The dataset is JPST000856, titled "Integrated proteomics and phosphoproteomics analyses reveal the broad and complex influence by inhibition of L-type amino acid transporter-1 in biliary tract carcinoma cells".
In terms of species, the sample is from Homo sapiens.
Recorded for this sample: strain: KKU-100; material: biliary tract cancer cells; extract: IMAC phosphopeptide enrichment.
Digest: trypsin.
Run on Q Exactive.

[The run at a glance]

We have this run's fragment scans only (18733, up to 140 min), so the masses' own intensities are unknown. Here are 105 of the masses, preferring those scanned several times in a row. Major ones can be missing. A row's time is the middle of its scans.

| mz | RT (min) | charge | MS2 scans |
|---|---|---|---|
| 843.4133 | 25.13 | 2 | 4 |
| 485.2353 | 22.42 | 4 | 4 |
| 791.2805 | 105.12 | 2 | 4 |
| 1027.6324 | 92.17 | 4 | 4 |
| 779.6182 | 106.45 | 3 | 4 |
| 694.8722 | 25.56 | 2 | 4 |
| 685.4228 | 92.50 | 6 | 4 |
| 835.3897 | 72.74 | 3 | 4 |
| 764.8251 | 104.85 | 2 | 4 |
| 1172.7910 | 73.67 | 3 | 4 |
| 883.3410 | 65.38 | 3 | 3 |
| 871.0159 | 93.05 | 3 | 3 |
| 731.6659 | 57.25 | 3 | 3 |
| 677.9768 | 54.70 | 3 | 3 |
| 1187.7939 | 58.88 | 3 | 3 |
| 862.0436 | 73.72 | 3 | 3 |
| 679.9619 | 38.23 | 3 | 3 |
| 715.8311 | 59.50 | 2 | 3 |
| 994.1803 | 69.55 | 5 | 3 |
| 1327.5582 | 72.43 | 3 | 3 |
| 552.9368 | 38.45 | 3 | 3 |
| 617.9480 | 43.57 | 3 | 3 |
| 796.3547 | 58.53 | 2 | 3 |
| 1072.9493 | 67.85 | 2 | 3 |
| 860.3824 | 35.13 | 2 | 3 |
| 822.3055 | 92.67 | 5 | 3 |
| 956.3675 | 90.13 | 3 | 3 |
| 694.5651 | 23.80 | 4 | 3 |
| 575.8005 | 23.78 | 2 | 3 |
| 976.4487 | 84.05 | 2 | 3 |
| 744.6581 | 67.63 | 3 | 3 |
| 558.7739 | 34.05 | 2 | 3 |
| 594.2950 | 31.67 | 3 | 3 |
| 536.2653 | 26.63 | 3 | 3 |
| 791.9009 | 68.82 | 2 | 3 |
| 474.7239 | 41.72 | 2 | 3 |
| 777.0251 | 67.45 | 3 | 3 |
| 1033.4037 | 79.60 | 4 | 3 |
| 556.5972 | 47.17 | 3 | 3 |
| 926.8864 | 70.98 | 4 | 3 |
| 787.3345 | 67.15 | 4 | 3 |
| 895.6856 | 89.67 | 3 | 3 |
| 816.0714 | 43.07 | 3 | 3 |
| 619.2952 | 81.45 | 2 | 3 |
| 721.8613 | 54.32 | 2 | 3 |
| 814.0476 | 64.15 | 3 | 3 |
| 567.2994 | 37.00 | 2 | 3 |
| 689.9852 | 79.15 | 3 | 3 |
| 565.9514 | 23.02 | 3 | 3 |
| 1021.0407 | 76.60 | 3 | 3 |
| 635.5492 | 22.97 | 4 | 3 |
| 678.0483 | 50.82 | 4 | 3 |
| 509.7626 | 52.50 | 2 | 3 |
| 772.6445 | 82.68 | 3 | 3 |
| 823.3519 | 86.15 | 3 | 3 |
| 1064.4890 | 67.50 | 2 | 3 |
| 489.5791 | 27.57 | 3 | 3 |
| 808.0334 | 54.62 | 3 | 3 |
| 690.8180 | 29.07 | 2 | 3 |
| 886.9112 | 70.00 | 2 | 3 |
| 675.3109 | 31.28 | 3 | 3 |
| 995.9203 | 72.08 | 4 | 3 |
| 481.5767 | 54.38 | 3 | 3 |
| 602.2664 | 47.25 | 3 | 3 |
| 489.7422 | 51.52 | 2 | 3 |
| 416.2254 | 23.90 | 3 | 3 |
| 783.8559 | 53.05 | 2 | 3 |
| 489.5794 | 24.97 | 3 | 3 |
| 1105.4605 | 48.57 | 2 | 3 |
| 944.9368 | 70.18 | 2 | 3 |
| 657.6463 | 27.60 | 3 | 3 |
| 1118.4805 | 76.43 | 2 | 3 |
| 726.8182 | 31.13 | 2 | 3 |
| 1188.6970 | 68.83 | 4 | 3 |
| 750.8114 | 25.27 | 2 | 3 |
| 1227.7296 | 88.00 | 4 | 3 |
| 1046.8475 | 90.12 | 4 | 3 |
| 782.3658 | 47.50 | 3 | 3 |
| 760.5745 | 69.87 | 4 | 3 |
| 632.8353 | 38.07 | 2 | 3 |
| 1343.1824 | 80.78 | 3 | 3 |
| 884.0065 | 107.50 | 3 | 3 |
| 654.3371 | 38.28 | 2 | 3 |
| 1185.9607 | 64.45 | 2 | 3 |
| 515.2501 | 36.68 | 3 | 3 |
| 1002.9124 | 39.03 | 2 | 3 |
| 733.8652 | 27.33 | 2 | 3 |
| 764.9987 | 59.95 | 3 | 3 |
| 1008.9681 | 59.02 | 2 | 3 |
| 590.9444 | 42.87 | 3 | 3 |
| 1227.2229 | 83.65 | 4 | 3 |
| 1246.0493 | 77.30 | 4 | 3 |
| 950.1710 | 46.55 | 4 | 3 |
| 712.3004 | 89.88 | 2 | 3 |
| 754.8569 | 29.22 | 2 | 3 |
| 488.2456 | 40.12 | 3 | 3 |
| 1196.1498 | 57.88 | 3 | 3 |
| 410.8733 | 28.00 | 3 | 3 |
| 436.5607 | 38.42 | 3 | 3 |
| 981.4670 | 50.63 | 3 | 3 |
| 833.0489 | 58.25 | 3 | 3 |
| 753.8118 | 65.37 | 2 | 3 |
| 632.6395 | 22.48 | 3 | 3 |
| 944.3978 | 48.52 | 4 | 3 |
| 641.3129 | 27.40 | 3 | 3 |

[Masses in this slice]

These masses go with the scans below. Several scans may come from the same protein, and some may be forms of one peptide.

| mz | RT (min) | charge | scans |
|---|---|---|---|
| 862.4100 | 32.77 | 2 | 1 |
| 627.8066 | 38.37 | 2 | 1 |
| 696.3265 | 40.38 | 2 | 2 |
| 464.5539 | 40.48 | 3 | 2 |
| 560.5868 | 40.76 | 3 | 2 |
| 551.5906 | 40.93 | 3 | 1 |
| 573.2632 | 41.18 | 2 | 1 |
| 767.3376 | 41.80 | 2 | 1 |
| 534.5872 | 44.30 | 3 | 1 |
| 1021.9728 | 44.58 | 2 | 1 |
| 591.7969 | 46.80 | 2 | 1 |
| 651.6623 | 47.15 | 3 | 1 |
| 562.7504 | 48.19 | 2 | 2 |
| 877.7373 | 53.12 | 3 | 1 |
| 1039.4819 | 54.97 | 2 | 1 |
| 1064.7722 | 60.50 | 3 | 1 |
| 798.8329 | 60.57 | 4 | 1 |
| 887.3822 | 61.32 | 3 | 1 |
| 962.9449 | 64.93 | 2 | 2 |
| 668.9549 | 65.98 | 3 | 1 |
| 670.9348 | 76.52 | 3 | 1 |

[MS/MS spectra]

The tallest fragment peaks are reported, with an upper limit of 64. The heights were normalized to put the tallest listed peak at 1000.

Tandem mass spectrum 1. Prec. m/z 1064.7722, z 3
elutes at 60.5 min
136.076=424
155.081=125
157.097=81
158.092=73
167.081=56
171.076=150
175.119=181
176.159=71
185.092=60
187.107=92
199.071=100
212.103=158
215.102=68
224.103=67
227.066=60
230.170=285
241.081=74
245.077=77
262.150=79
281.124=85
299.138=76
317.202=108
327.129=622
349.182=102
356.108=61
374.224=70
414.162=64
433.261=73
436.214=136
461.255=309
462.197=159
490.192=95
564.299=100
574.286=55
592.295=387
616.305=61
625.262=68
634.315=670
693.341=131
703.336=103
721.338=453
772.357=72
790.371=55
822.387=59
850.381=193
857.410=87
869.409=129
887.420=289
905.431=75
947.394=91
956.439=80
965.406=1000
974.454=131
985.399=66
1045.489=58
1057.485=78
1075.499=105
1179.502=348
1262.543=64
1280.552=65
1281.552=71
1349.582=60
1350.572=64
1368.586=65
What each peak is: y1 +R 175.119, y2 +S 262.150, y3 +S 349.182, y4 +S 436.214, y6 +PT 634.315, y9 +PSS[Phospho] 985.399, b1 +[TMT6plex]-S 317.202, b2 +G 374.224, b3 +S 461.255, b4 +M 592.295, b5 +E 721.338, b6 +E 850.381, b7 +D 965.406, b9 +VD 1179.502, b10 +T 1280.552, y1-NH3 158.092, y6-H2O 616.305, y8-H3PO4 790.371, y9-H3PO4 887.420, y10-H3PO4 974.454, y11-H3PO4 1075.499, b4-H2O 574.286, b7-H2O 947.394, b10-H2O 1262.543, b11-H2O 1349.582, a3 433.261, a4 564.299, a5 693.341, a6 822.387, int PG 155.081, int SP-CO 157.097, int SP-H2O 167.081, int SP 185.092, int DV-CO 187.107, int PGG 212.103, int DV 215.102, int ED-H2O 227.066, int ED 245.077, int PGGD 327.129, int PGGDY 490.192, immonium Y 136.076, whole tag 230.170, b10 isotope 1281.552
Potential peptides:
- [TMT6plex]-SGSMEEDVDTSPGGDYYTSPSS[Phospho]PTSSSR, probability 98%
From: Nuclear factor 1 C-type (NFIC, P08651)

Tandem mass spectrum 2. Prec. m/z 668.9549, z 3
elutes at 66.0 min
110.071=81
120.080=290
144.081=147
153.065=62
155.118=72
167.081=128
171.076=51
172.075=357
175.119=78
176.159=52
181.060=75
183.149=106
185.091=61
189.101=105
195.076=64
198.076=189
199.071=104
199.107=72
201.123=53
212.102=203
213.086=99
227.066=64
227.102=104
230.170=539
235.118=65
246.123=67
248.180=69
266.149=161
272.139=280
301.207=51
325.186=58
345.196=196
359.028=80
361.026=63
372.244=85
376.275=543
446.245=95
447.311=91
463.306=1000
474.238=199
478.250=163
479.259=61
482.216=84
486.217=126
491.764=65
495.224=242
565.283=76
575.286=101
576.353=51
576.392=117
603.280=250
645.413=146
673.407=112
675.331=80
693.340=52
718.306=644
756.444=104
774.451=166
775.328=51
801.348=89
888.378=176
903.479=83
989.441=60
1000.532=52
What each peak is: y1 +K[TMT6plex] 376.275, y2 +S 463.306, y3 +L 576.392, b1 +[TMT6plex]-D 345.196, b2 +E 474.238, b3 +E 603.280, b4 +D 718.306, y4-H3PO4 645.413, y5-H3PO4 774.451, b5-H2O 801.348, b6-H3PO4 888.378, a2 446.245, a3 575.286, int LS 201.123, immonium F 120.080, whole tag 230.170
Potential peptides:
- [TMT6plex]-DEEDTS[Phospho]FES[Phospho]LSK[TMT6plex], probability 55%
- [TMT6plex]-DEEDT[Phospho]SFES[Phospho]LSK[TMT6plex], probability 45%
The fragments leave the site open.
From: TRAF family member-associated NF-kappa-B activator (TANK, Q92844)

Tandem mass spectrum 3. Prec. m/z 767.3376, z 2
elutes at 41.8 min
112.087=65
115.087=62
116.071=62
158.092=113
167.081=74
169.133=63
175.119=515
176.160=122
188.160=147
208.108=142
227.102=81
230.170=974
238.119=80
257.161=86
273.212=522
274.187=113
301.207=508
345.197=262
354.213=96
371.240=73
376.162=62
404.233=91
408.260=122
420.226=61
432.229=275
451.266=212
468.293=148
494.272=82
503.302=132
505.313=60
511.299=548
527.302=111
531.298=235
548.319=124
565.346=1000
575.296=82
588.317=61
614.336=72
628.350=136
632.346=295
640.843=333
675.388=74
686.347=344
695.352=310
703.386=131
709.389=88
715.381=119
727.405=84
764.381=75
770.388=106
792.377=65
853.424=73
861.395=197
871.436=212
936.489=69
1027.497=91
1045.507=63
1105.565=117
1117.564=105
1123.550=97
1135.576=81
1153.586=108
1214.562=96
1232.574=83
What each peak is: y1 +R 175.119, y2 +V 274.187, y5 +PGM[Oxidation] 575.296, b1 +[TMT6plex]-D 345.197, b2 +S 432.229, b3 +V 531.298, b4 +T 632.346, b5 +C[Carbamidomethyl] 792.377, y1-NH3 158.092, y2-NH3 257.161, y5-CH4SO 511.299, b4-H2O 614.336, b6-H3PO4 861.395, a2 404.233, a3 503.302, a5 764.381, immonium R-NH3 112.087, whole tag 230.170
Potential peptides:
- [TMT6plex]-DSVTC[Carbamidomethyl]S[Phospho]PGM[Oxidation]VR, probability 98%
From: DnaJ homolog subfamily C member 1 (DNAJC1, Q96KC8)

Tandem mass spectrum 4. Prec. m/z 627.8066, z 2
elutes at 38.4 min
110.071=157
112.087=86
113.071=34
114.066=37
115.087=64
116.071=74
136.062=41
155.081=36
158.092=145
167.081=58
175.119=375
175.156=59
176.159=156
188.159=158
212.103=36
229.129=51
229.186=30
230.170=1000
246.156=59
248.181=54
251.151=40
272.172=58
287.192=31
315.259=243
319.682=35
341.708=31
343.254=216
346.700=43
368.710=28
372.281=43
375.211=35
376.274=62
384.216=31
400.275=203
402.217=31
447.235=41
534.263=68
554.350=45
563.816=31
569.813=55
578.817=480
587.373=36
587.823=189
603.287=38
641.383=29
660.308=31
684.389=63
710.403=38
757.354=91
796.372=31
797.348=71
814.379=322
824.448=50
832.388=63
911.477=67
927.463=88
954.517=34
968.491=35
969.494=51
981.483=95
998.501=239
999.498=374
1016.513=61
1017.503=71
What each peak is: y1 +R 175.119, y2 +A 246.156, y5 +GGS 447.235, b1 +[TMT6plex]-L 343.254, b2 +G 400.275, b4 +PG 554.350, b5 +S 641.383, y1-NH3 158.092, y2-NH3 229.129, y7-H3PO4 603.287, y8-H3PO4 660.308, y9-H3PO4 757.354, y10-H3PO4 814.379, b6-H3PO4 710.403, b8-H3PO4 824.448, b9-H3PO4 911.477, a1 315.259, a2 372.281, parent-H3PO4++ 578.817, int GPG 212.103, immonium R-NH3 112.087, whole tag 230.170
Potential peptides:
- [TMT6plex]-LGPGSS[Phospho]GGSAR, probability 50%
- [TMT6plex]-LGPGS[Phospho]SGGSAR, probability 45%
The fragments leave the site open.
From: Transmembrane protein 11, mitochondrial (TMEM11, P17152)

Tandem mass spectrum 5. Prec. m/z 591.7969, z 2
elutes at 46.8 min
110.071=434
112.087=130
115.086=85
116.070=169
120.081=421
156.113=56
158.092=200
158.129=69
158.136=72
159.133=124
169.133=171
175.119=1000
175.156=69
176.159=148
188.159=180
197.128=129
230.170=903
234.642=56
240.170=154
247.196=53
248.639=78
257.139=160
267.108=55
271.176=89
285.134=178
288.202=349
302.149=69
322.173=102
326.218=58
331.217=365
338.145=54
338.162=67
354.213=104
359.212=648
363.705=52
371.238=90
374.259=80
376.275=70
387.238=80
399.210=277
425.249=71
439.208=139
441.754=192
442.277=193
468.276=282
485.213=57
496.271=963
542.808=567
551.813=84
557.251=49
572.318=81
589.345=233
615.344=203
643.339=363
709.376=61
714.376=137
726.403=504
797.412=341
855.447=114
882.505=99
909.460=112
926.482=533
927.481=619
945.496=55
What each peak is: y1 +R 175.119, y2 +I 288.202, b1 +[TMT6plex]-E 359.212, b2 +H 496.271, b3 +F 643.339, b4 +A 714.376, y1-NH3 158.092, y2-NH3 271.176, y3-H3PO4 371.238, y4-H3PO4 442.277, y5-H3PO4 589.345, y6-H3PO4 726.403, y6-H3PO4++ 363.705, b5-H3PO4 797.412, b5-H3PO4++ 399.210, a1 331.217, a2 468.276, a3 615.344, parent-H3PO4++ 542.808, int HF-CO 257.139, int HF 285.134, immonium H 110.071, immonium R-NH3 112.087, immonium F 120.081, whole tag 230.170
Potential peptides:
- [TMT6plex]-EHFAT[Phospho]IR, probability 99%
From: Serine/threonine-protein kinase TAO1 (TAOK1, Q7L7X3)

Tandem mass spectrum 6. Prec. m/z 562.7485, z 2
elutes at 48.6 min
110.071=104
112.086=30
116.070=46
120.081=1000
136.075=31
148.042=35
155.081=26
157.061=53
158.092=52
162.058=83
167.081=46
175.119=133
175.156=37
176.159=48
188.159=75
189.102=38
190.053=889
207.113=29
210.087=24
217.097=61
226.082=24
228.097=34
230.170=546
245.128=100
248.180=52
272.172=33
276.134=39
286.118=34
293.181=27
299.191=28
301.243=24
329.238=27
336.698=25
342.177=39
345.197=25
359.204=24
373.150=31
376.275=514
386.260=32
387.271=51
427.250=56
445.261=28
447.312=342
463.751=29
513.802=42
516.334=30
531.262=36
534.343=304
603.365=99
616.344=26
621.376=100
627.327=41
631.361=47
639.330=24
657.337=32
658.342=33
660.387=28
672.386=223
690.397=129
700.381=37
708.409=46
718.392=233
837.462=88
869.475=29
What each peak is: y1 +K[TMT6plex] 376.275, y2 +A 447.312, y3 +S 534.343, y4 +S 621.376, b1 +[Acetyl]-M[Oxidation] 190.053, y3-H2O 516.334, y4-H2O 603.365, y5-H3PO4 690.397, y6-H3PO4 837.462, a1 162.058, immonium F 120.081, whole tag 230.170
Potential peptides:
- [Acetyl]-M[Oxidation]FS[Phospho]SSAK[TMT6plex], probability 95%
- [Acetyl]-M[Oxidation]FSS[Phospho]SAK[TMT6plex], probability 5%
The fragments leave the site open.
From: Small ribosomal subunit protein eS7 (RPS7, P62081)

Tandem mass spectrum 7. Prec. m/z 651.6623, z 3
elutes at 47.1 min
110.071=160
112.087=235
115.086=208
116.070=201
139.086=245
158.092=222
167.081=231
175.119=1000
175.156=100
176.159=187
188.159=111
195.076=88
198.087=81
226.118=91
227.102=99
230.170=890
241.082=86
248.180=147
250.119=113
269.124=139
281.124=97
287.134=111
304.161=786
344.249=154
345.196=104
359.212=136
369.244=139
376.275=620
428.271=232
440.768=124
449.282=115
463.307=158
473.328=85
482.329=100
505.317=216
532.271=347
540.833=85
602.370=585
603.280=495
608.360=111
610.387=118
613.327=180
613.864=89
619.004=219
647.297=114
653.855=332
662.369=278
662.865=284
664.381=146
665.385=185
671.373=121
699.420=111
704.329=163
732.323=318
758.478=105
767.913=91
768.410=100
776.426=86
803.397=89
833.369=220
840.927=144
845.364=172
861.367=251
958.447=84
What each peak is: y1 +R 175.119, y2 +E 304.161, y4 +VE 532.271, y5 +D 647.297, b5++ 449.282, y1-NH3 158.092, y2-NH3 287.134, y7-H3PO4 845.364, y8-H3PO4 958.447, b2-NH3 482.329, b3-NH3 610.387, b5-NH3++ 440.768, b9-H3PO4++ 662.369, b11-H3PO4++ 776.426, parent-H3PO4+++ 619.004, immonium R-NH3 112.087, whole tag 230.170, b9-H3PO4++ isotope 662.865
Potential peptides:
- [TMT6plex]-RLQNRIS[Phospho]EDVEER, probability 99%
From: Microfibrillar-associated protein 1 (MFAP1, P55081)

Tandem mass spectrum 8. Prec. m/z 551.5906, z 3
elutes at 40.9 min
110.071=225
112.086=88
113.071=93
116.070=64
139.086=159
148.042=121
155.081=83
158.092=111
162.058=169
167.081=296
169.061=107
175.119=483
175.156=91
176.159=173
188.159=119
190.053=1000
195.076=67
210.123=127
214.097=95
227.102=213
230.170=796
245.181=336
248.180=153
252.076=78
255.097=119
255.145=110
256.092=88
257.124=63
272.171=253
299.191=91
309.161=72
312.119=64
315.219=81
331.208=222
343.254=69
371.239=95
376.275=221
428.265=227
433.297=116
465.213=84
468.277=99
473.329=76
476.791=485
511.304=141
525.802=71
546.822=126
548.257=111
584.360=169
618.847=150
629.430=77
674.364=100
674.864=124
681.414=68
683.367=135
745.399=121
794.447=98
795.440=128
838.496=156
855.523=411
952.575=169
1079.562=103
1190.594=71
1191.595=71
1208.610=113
What each peak is: y1 +R 175.119, y2 +P 272.171, y3 +K[TMT6plex] 629.430, y3++ 315.219, y5 +PE 855.523, y5++ 428.265, y6 +P 952.575, y6++ 476.791, b1 +[Acetyl]-M[Oxidation] 190.053, y1-NH3 158.092, y2-NH3 255.145, y5-NH3 838.496, y6-NH3++ 468.277, y7-H3PO4++ 511.304, y8-H3PO4++ 546.822, y10-H3PO4++ 618.847, y11-H3PO4++ 683.367, b2-CH4SO 255.097, b3-CH4SO 312.119, a1 162.058, int PE 227.102, int PEK[TMT6plex] 584.360, int PPEK[TMT6plex] 681.414, immonium R-NH3 112.086, whole tag 230.170
Potential peptides:
- [Acetyl]-M[Oxidation]EGSAS[Phospho]PPEK[TMT6plex]PR, probability 99%
From: Proton-coupled folate transporter (SLC46A1, Q96NT5)

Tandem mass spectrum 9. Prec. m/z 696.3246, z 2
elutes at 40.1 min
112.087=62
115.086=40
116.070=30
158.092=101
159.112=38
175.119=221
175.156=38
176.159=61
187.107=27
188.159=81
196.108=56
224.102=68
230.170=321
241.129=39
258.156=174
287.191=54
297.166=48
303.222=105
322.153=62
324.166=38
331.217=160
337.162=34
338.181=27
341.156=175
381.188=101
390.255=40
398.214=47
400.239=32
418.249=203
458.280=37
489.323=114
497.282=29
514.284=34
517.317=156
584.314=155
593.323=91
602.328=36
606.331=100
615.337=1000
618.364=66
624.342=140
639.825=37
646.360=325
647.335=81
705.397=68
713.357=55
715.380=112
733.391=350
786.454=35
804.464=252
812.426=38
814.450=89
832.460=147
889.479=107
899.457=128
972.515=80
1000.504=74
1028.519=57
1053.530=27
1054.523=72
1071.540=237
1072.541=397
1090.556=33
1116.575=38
What each peak is: y1 +R 175.119, y2 +M[Oxidation] 322.153, b1 +[TMT6plex]-T 331.217, b2 +S 418.249, b3 +V 517.317, b4 +E 646.360, b5 +S 733.391, b6 +V 832.460, b7 +G 889.479, y1-NH3 158.092, y2-CH4SO 258.156, b2-H2O 400.239, b5-H2O 715.380, b6-H2O 814.450, b8-H3PO4 972.515, a1 303.222, a2 390.255, a3 489.323, a4 618.364, a5 705.397, a6 804.464, parent-H3PO4++ 647.335, immonium R-NH3 112.087, whole tag 230.170
Potential peptides:
- [TMT6plex]-TSVESVGT[Phospho]M[Oxidation]R, probability 98%
From: Serine/threonine-protein kinase 3 (STK3, Q13188)

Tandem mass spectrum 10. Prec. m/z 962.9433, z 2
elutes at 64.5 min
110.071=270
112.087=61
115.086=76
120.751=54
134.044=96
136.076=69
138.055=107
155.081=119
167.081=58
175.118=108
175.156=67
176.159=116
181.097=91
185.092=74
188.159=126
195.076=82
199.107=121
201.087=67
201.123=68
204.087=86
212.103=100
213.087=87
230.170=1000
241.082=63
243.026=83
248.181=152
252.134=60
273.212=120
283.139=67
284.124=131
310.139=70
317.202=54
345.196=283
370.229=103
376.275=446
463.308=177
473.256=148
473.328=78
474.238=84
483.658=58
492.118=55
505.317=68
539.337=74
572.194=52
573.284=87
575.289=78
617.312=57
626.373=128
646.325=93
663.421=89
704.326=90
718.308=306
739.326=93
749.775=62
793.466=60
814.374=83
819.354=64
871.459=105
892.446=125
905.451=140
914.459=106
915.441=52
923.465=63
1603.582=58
What each peak is: y1 +K[TMT6plex] 376.275, y2 +S 463.308, y4 +SL 663.421, b1 +[TMT6plex]-D 345.196, b2 +E 474.238, b4 +ED 718.308, b5 +T 819.354, a1 317.202, a3 575.289, whole tag 230.170
Potential peptides:
- [TMT6plex]-DEEDTS[Phospho]FESLSK[TMT6plex], probability 90%
- [TMT6plex]-DEEDT[Phospho]SFESLSK[TMT6plex], probability 5%
The fragments leave the site open.
From: TRAF family member-associated NF-kappa-B activator (TANK, Q92844)

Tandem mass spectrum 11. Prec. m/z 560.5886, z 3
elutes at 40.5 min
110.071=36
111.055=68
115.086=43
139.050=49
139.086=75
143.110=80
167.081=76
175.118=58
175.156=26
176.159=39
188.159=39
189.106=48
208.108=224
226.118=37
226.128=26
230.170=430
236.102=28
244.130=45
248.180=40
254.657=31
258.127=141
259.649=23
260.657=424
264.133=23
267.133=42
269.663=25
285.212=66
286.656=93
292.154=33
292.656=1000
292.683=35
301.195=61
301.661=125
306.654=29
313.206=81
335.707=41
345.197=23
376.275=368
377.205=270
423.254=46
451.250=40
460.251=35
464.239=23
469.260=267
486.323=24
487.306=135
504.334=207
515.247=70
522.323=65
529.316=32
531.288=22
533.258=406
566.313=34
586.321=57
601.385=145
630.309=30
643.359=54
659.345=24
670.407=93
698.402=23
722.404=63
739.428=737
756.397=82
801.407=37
What each peak is: y1 +K[TMT6plex] 376.275, y2 +Q 504.334, y3 +P 601.385, y3++ 301.195, b1 +[TMT6plex]-M[Oxidation] 377.205, b2 +S 464.239, y2-H2O 486.323, y2-NH3 487.306, y3-NH3++ 292.683, y4-H3PO4 670.407, y4-H3PO4++ 335.707, b3-H3PO4 533.258, b4-H3PO4 630.309, whole tag 230.170
Potential peptides:
- [TMT6plex]-M[Oxidation]SS[Phospho]PPSS[Phospho]PQK[TMT6plex], probability 95%
From: Fibronectin type-III domain-containing protein 3A (FNDC3A, Q9Y2H6)

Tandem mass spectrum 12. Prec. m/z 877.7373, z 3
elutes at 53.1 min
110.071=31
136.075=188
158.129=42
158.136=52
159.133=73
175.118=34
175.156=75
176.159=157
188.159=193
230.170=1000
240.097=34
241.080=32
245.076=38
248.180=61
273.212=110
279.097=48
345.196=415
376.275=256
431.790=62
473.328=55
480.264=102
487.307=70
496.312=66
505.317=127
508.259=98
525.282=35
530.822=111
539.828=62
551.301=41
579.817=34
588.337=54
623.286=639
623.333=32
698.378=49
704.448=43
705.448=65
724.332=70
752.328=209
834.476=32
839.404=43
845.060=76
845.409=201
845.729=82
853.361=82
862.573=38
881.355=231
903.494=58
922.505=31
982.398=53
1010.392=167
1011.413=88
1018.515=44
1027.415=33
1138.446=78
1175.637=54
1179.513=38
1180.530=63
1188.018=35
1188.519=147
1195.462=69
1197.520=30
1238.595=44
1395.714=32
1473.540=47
What each peak is: y1 +K[TMT6plex] 376.275, y2 +E 505.317, y3 +K[TMT6plex] 862.573, y3++ 431.790, y4++ +E 496.312, y5++ +S[Phospho] 579.817, b1 +[TMT6plex]-D 345.196, b2 +Y 508.259, b3 +D 623.286, b4 +E 752.328, y2-H2O 487.307, y5-H3PO4++ 530.822, y6-H3PO4++ 588.337, y8-H3PO4++ 698.378, a2 480.264, a4 724.332, immonium Y 136.075, whole tag 230.170
Potential peptides:
- [TMT6plex]-DYDEEEQGYDS[Phospho]EK[TMT6plex]EK[TMT6plex], probability 99%
From: Serine/arginine-rich splicing factor 11 (SRSF11, Q05519)

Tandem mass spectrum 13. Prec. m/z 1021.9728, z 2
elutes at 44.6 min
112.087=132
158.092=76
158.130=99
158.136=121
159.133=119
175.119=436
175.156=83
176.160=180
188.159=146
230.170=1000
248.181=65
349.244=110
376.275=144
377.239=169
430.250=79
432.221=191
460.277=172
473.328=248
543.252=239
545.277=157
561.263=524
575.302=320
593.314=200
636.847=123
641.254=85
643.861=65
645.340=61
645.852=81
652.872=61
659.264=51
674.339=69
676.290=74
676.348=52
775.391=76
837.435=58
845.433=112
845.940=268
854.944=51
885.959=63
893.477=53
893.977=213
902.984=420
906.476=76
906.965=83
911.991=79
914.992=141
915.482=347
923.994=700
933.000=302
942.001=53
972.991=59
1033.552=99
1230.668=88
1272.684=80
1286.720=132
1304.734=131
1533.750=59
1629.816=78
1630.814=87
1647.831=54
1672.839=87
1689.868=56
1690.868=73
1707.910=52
What each peak is: y1 +R 175.119, y3 +QE 432.221, y4 +E 561.263, y5 +D 676.290, y6 +K[TMT6plex] 1033.552, b1 +[TMT6plex]-F 377.239, y1-NH3 158.092, y4-H2O 543.252, y5-NH3 659.264, y8-H3PO4 1272.684, y8-H3PO4++ 636.847, b2-H3PO4 460.277, b3-H3PO4 575.302, a1 349.244, parent-H3PO4++ 972.991, immonium R-NH3 112.087, whole tag 230.170
Potential peptides:
- [TMT6plex]-FT[Phospho]DT[Phospho]RK[TMT6plex]DEQER, probability 99%
From: Elongation factor 2 (EEF2, P13639)

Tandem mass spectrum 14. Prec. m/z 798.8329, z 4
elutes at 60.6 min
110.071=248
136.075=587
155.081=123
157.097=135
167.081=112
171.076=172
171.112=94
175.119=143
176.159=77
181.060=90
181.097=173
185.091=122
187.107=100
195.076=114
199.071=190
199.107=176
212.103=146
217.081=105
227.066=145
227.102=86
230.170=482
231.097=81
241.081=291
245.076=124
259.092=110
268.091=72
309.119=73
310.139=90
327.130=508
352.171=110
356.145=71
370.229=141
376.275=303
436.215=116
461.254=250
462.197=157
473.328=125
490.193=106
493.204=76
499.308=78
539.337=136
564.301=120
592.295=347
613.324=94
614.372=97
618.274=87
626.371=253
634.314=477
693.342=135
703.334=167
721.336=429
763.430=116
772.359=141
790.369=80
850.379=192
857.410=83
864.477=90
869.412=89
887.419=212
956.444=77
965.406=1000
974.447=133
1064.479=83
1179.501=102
Same neutral mass as scan 1, at another charge and at about the same time. Shared peaks include scan 1's b4, b5, b6, b7, b9, y1, y4 and y6.
What each peak is: y1 +R 175.119, y4 +SSS 436.215, y6 +PT 634.314, y9++ +PSS[Phospho] 493.204, b3 +[TMT6plex]-SGS 461.254, b4 +M 592.295, b5 +E 721.336, b6 +E 850.379, b7 +D 965.406, b8 +V 1064.479, b9 +D 1179.501, y7-H3PO4++ 352.171, y8-H3PO4 790.369, y9-H3PO4 887.419, y10-H3PO4 974.447, b5-H2O 703.334, a4 564.301, a5 693.342, int PG 155.081, int SP-CO 157.097, int SP-H2O 167.081, int PT-CO 171.112, int PT-H2O 181.097, int SP 185.091, int DT-H2O 199.071, int PT 199.107, int PGG 212.103, int DT 217.081, int ED-H2O 227.066, int EE-CO 231.097, int EE-H2O 241.081, int ED 245.076, int EE 259.092, int PGGD 327.130, int PGGDY 490.193, immonium Y 136.075, whole tag 230.170
Potential peptides:
- [TMT6plex]-SGSMEEDVDTSPGGDYYTSPSS[Phospho]PTSSSR, probability 99%
From: Nuclear factor 1 C-type (NFIC, P08651)

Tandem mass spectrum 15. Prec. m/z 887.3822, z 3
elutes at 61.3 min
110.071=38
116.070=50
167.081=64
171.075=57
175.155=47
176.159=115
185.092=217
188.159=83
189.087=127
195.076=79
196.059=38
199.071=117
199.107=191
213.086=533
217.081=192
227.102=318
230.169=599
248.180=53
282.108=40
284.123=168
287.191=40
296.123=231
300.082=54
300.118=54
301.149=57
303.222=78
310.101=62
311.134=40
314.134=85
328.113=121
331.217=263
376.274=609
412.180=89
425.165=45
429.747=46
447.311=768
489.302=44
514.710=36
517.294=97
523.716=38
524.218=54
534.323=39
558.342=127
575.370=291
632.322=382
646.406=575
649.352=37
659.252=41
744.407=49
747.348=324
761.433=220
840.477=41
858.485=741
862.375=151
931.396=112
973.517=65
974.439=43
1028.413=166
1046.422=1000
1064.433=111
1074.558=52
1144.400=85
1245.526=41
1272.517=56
What each peak is: y1 +K[TMT6plex] 376.274, y2 +A 447.311, y3 +Q 575.370, y4 +A 646.406, y5 +D 761.433, y6 +P 858.485, y6++ 429.747, y7 +D 973.517, y8 +T 1074.558, b1 +[TMT6plex]-T 331.217, b2 +W 517.294, b3 +D 632.322, b4 +D 747.348, b5 +D 862.375, b7 +S[Phospho]D 1144.400, y3-NH3 558.342, y5-NH3 744.407, y6-H2O 840.477, b6-H3PO4 931.396, b7-H3PO4 1046.422, b9-H3PO4 1272.517, a1 303.222, a2 489.302, int DP-CO 185.092, int ES-CO 189.087, int ES-H2O 199.071, int PE-CO 199.107, int DP 213.086, int ES 217.081, int PE 227.102, int PDA 284.123, int PES-H2O 296.123, int PES 314.134, int DPD 328.113, int PDAQ 412.180, int PESETD 659.252, whole tag 230.169
Potential peptides:
- [TMT6plex]-TWDDDS[Phospho]DPESETDPDAQAK[TMT6plex], probability 99%
From: F-box/WD repeat-containing protein 9 (FBXW9, Q5XUX1)

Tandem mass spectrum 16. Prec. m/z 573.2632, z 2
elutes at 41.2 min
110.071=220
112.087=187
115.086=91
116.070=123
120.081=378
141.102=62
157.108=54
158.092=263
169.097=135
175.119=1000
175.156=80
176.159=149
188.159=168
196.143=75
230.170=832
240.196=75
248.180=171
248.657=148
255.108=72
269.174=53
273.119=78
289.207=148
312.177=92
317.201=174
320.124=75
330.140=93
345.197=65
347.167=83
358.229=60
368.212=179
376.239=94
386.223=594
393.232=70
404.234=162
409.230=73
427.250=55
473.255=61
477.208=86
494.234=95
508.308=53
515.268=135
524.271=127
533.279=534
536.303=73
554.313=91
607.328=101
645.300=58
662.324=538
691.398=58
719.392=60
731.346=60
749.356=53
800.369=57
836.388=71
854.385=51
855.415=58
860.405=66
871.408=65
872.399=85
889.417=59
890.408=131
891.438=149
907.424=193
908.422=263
What each peak is: y1 +R 175.119, y3 +GD 347.167, y4 +F 494.234, y6 +PA 662.324, b1 +[TMT6plex]-S 317.201, y1-H2O 157.108, y1-NH3 158.092, y2-NH3 273.119, y3-NH3 330.140, y4-NH3 477.208, y6-NH3 645.300, y7-H3PO4 731.346, b2-H3PO4 386.223, b4-H3PO4 554.313, a1 289.207, parent-H3PO4++ 524.271, int FGD 320.124, immonium R-NH3 112.087, immonium F 120.081, whole tag 230.170
Potential peptides:
- [TMT6plex]-SS[Phospho]PAFGDR, probability 98%
From: Delta-aminolevulinic acid dehydratase (ALAD, P13716)

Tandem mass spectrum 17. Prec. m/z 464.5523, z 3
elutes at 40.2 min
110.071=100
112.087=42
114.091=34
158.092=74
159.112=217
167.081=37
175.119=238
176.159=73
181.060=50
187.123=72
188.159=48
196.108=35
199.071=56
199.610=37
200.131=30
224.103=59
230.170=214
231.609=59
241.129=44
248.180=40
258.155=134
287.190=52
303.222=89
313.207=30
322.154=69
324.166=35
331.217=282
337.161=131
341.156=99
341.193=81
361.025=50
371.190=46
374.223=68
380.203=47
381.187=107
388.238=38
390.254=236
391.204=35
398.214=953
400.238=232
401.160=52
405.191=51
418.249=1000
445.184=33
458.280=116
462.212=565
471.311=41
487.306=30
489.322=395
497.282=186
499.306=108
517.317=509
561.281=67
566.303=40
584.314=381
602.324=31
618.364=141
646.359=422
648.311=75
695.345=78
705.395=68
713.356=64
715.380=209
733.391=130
Same neutral mass as scan 9, at another charge and at about the same time. The peaks in common include scan 9's b1, b2, b3, b4, b5, y1 and y2.
What each peak is: y1 +R 175.119, y2 +M[Oxidation] 322.154, b1 +[TMT6plex]-T 331.217, b2 +S 418.249, b3 +V 517.317, b4 +E 646.359, b5 +S 733.391, y1-NH3 158.092, y2-CH4SO 258.155, y3-H3PO4 405.191, y4-H3PO4 462.212, y4-H3PO4++ 231.609, y5-H3PO4 561.281, y6-H3PO4 648.311, b2-H2O 400.238, b3-H2O 499.306, b5-H2O 715.380, a1 303.222, a2 390.254, a3 489.322, a4 618.364, a5 705.395, immonium R-NH3 112.087, whole tag 230.170
Potential peptides:
- [TMT6plex]-TSVESVGT[Phospho]M[Oxidation]R, probability 99%
From: Serine/threonine-protein kinase 3 (STK3, Q13188)

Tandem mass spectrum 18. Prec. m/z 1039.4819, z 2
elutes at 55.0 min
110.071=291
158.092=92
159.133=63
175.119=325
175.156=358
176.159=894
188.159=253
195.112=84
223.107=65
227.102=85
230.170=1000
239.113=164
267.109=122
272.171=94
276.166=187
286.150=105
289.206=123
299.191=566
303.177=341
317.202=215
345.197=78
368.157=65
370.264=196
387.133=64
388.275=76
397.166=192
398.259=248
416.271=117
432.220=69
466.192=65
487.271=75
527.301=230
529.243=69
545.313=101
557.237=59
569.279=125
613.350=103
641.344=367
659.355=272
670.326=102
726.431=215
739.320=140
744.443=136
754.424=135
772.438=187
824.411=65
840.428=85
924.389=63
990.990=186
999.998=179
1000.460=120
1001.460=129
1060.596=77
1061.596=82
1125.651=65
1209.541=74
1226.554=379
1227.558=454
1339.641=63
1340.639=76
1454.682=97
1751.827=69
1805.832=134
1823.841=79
What each peak is: y1 +R 175.119, y2 +Q 303.177, y3 +E 432.220, y4 +H 569.279, y5 +T 670.326, y7 +GI 840.428, y8 +C[Carbamidomethyl] 1000.460, y10 +PE 1226.554, y11 +L 1339.641, b1 +[TMT6plex]-S[Phospho] 397.166, b4 +VEN 739.320, y1-NH3 158.092, y2-NH3 286.150, b2-H3PO4 398.259, b3-H3PO4 527.301, b4-H3PO4 641.344, b5-H3PO4 754.424, int THE 368.157, int PEC[Carbamidomethyl] 387.133, int PEC[Carbamidomethyl]GI 557.237, immonium H 110.071, whole tag 230.170, y8 isotope 1001.460, y10 isotope 1227.558, y11 isotope 1340.639
Potential peptides:
- [TMT6plex]-S[Phospho]VENLPEC[Carbamidomethyl]GITHEQR, probability 99%
From: Isoform 2 of Phosphatidylinositol 4-kinase beta (PI4KB, Q9UBF8-2) (or a close relative)

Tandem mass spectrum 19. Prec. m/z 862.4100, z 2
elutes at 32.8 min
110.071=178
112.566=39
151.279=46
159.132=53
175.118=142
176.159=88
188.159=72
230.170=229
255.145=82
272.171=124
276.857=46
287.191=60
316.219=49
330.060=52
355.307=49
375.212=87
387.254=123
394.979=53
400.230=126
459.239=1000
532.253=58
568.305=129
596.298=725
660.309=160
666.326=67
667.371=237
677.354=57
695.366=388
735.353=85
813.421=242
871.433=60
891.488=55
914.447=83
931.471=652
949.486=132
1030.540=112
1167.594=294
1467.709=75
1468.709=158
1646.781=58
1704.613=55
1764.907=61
What each peak is: y1 +R 175.118, y2 +P 272.171, y3 +Q 400.230, y5 +HE 666.326, b1 +[TMT6plex]-G 287.191, b3 +GD 459.239, b4 +H 596.298, b5 +V 695.366, b7 +PV 891.488, y2-NH3 255.145, y6-H3PO4 735.353, y8-H3PO4 931.471, y9-H3PO4 1030.540, y10-H3PO4 1167.594, b5-H2O 677.354, a2 316.219, a4 568.305, a5 667.371, parent-H3PO4++ 813.421, immonium H 110.071, whole tag 230.170
Potential peptides:
- [TMT6plex]-GGDHVPVS[Phospho]HEQPR, probability 99%
From: Solute carrier family 38 member 10 (SLC38A10, Q9HBR0)

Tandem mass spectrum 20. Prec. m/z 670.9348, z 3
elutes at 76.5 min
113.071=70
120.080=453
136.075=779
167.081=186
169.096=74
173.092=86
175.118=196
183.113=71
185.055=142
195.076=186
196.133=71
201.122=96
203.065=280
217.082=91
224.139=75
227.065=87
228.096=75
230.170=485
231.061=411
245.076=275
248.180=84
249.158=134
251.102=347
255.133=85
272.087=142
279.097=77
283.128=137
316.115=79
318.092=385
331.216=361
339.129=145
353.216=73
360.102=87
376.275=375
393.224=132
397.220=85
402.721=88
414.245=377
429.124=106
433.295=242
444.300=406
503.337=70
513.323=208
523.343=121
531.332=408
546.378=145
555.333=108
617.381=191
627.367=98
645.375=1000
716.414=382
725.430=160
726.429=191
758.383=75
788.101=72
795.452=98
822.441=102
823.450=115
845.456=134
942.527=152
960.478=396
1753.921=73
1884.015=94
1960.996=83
What each peak is: b1 +[TMT6plex]-T 331.216, b2 +L 444.300, b3 +S 531.332, b4 +N 645.375, b5 +A 716.414, b6 +E 845.456, b7 +D 960.478, y2-H3PO4 203.065, y3-H3PO4 318.092, b3-H2O 513.323, b4-H2O 627.367, a3 503.337, a4 617.381, int AED 316.115, int DDE 360.102, immonium Y 136.075, whole tag 230.170
Potential peptides:
- [TMT6plex]-TLSNAEDYLDDEDS[Phospho]D, probability 95%
From: Osteoclast-stimulating factor 1 (OSTF1, Q92882)

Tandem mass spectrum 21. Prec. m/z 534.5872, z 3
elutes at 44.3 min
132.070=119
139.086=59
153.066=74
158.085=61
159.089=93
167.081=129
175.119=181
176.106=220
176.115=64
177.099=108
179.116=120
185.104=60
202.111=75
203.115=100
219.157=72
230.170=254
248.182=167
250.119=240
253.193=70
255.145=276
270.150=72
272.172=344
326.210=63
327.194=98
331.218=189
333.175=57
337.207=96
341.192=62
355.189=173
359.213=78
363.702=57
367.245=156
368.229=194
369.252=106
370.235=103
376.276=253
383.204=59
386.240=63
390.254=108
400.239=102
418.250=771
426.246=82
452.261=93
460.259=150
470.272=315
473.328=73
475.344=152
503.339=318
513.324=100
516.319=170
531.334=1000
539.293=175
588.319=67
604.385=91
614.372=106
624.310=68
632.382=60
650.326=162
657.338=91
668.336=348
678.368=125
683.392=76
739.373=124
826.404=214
What each peak is: y1 +R 175.119, y2 +P 272.172, y4 +PT 470.272, b1 +[TMT6plex]-T 331.218, b2 +S 418.250, b3 +L 531.334, b4 +M[Oxidation] 678.368, y2-NH3 255.145, y4-H2O 452.261, y5-H3PO4 539.293, y5-H3PO4++ 270.150, y6-H3PO4 668.336, y7-H3PO4 739.373, y8-H3PO4 826.404, b2-H2O 400.239, b3-H2O 513.324, b4-CH4SO 614.372, a2 390.254, a3 503.339, whole tag 230.170
Potential peptides:
- [TMT6plex]-TSLM[Oxidation]SAES[Phospho]PTPR, probability 95%
From: Presenilin-2 (PSEN2, P49810)

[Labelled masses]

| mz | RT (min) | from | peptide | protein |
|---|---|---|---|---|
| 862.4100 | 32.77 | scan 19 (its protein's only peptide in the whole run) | [TMT6plex]-GGDHVPVS[Phospho]HEQPR | SLC38A10 (rests on one peptide) |
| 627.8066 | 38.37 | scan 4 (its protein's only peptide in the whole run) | [TMT6plex]-LGPGSS[Phospho]GGSAR (site uncertain) | TMEM11 (rests on one peptide) |
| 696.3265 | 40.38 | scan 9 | [TMT6plex]-TSVESVGT[Phospho]M[Oxidation]R | STK3 |
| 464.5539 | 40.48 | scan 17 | [TMT6plex]-TSVESVGT[Phospho]M[Oxidation]R | STK3 |
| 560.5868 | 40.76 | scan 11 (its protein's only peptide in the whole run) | [TMT6plex]-M[Oxidation]SS[Phospho]PPSS[Phospho]PQK[TMT6plex] | FNDC3A (rests on one peptide) |
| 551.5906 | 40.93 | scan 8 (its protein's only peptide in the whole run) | [Acetyl]-M[Oxidation]EGSAS[Phospho]PPEK[TMT6plex]PR | SLC46A1 (rests on one peptide) |
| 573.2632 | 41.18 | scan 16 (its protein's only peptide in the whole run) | [TMT6plex]-SS[Phospho]PAFGDR | ALAD (rests on one peptide) |
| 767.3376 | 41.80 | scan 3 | [TMT6plex]-DSVTC[Carbamidomethyl]S[Phospho]PGM[Oxidation]VR | DNAJC1 |
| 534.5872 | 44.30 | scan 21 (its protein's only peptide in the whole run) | [TMT6plex]-TSLM[Oxidation]SAES[Phospho]PTPR | PSEN2 (rests on one peptide) |
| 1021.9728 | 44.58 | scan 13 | [TMT6plex]-FT[Phospho]DT[Phospho]RK[TMT6plex]DEQER | EEF2 |
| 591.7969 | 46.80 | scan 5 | [TMT6plex]-EHFAT[Phospho]IR | TAOK1 |
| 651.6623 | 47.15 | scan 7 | [TMT6plex]-RLQNRIS[Phospho]EDVEER | MFAP1 |
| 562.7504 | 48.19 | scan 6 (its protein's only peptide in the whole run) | [Acetyl]-M[Oxidation]FS[Phospho]SSAK[TMT6plex] (site uncertain) | RPS7 (rests on one peptide) |
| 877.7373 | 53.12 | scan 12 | [TMT6plex]-DYDEEEQGYDS[Phospho]EK[TMT6plex]EK[TMT6plex] | SRSF11 |
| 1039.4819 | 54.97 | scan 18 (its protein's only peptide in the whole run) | [TMT6plex]-S[Phospho]VENLPEC[Carbamidomethyl]GITHEQR | PI4KB (or a close relative) (rests on one peptide) |
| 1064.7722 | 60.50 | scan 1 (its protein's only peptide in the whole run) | [TMT6plex]-SGSMEEDVDTSPGGDYYTSPSS[Phospho]PTSSSR | NFIC (rests on one peptide) |
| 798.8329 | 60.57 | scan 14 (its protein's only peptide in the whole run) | [TMT6plex]-SGSMEEDVDTSPGGDYYTSPSS[Phospho]PTSSSR | NFIC (rests on one peptide) |
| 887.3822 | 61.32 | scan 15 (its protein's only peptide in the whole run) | [TMT6plex]-TWDDDS[Phospho]DPESETDPDAQAK[TMT6plex] | FBXW9 (rests on one peptide) |
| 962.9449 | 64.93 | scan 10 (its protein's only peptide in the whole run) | [TMT6plex]-DEEDTS[Phospho]FESLSK[TMT6plex] (site uncertain) | TANK (rests on one peptide) |
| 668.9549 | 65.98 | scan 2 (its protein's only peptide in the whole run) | [TMT6plex]-DEEDTS[Phospho]FES[Phospho]LSK[TMT6plex] (site uncertain) | TANK (rests on one peptide) |
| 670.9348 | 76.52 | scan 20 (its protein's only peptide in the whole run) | [TMT6plex]-TLSNAEDYLDDEDS[Phospho]D | OSTF1 (rests on one peptide) |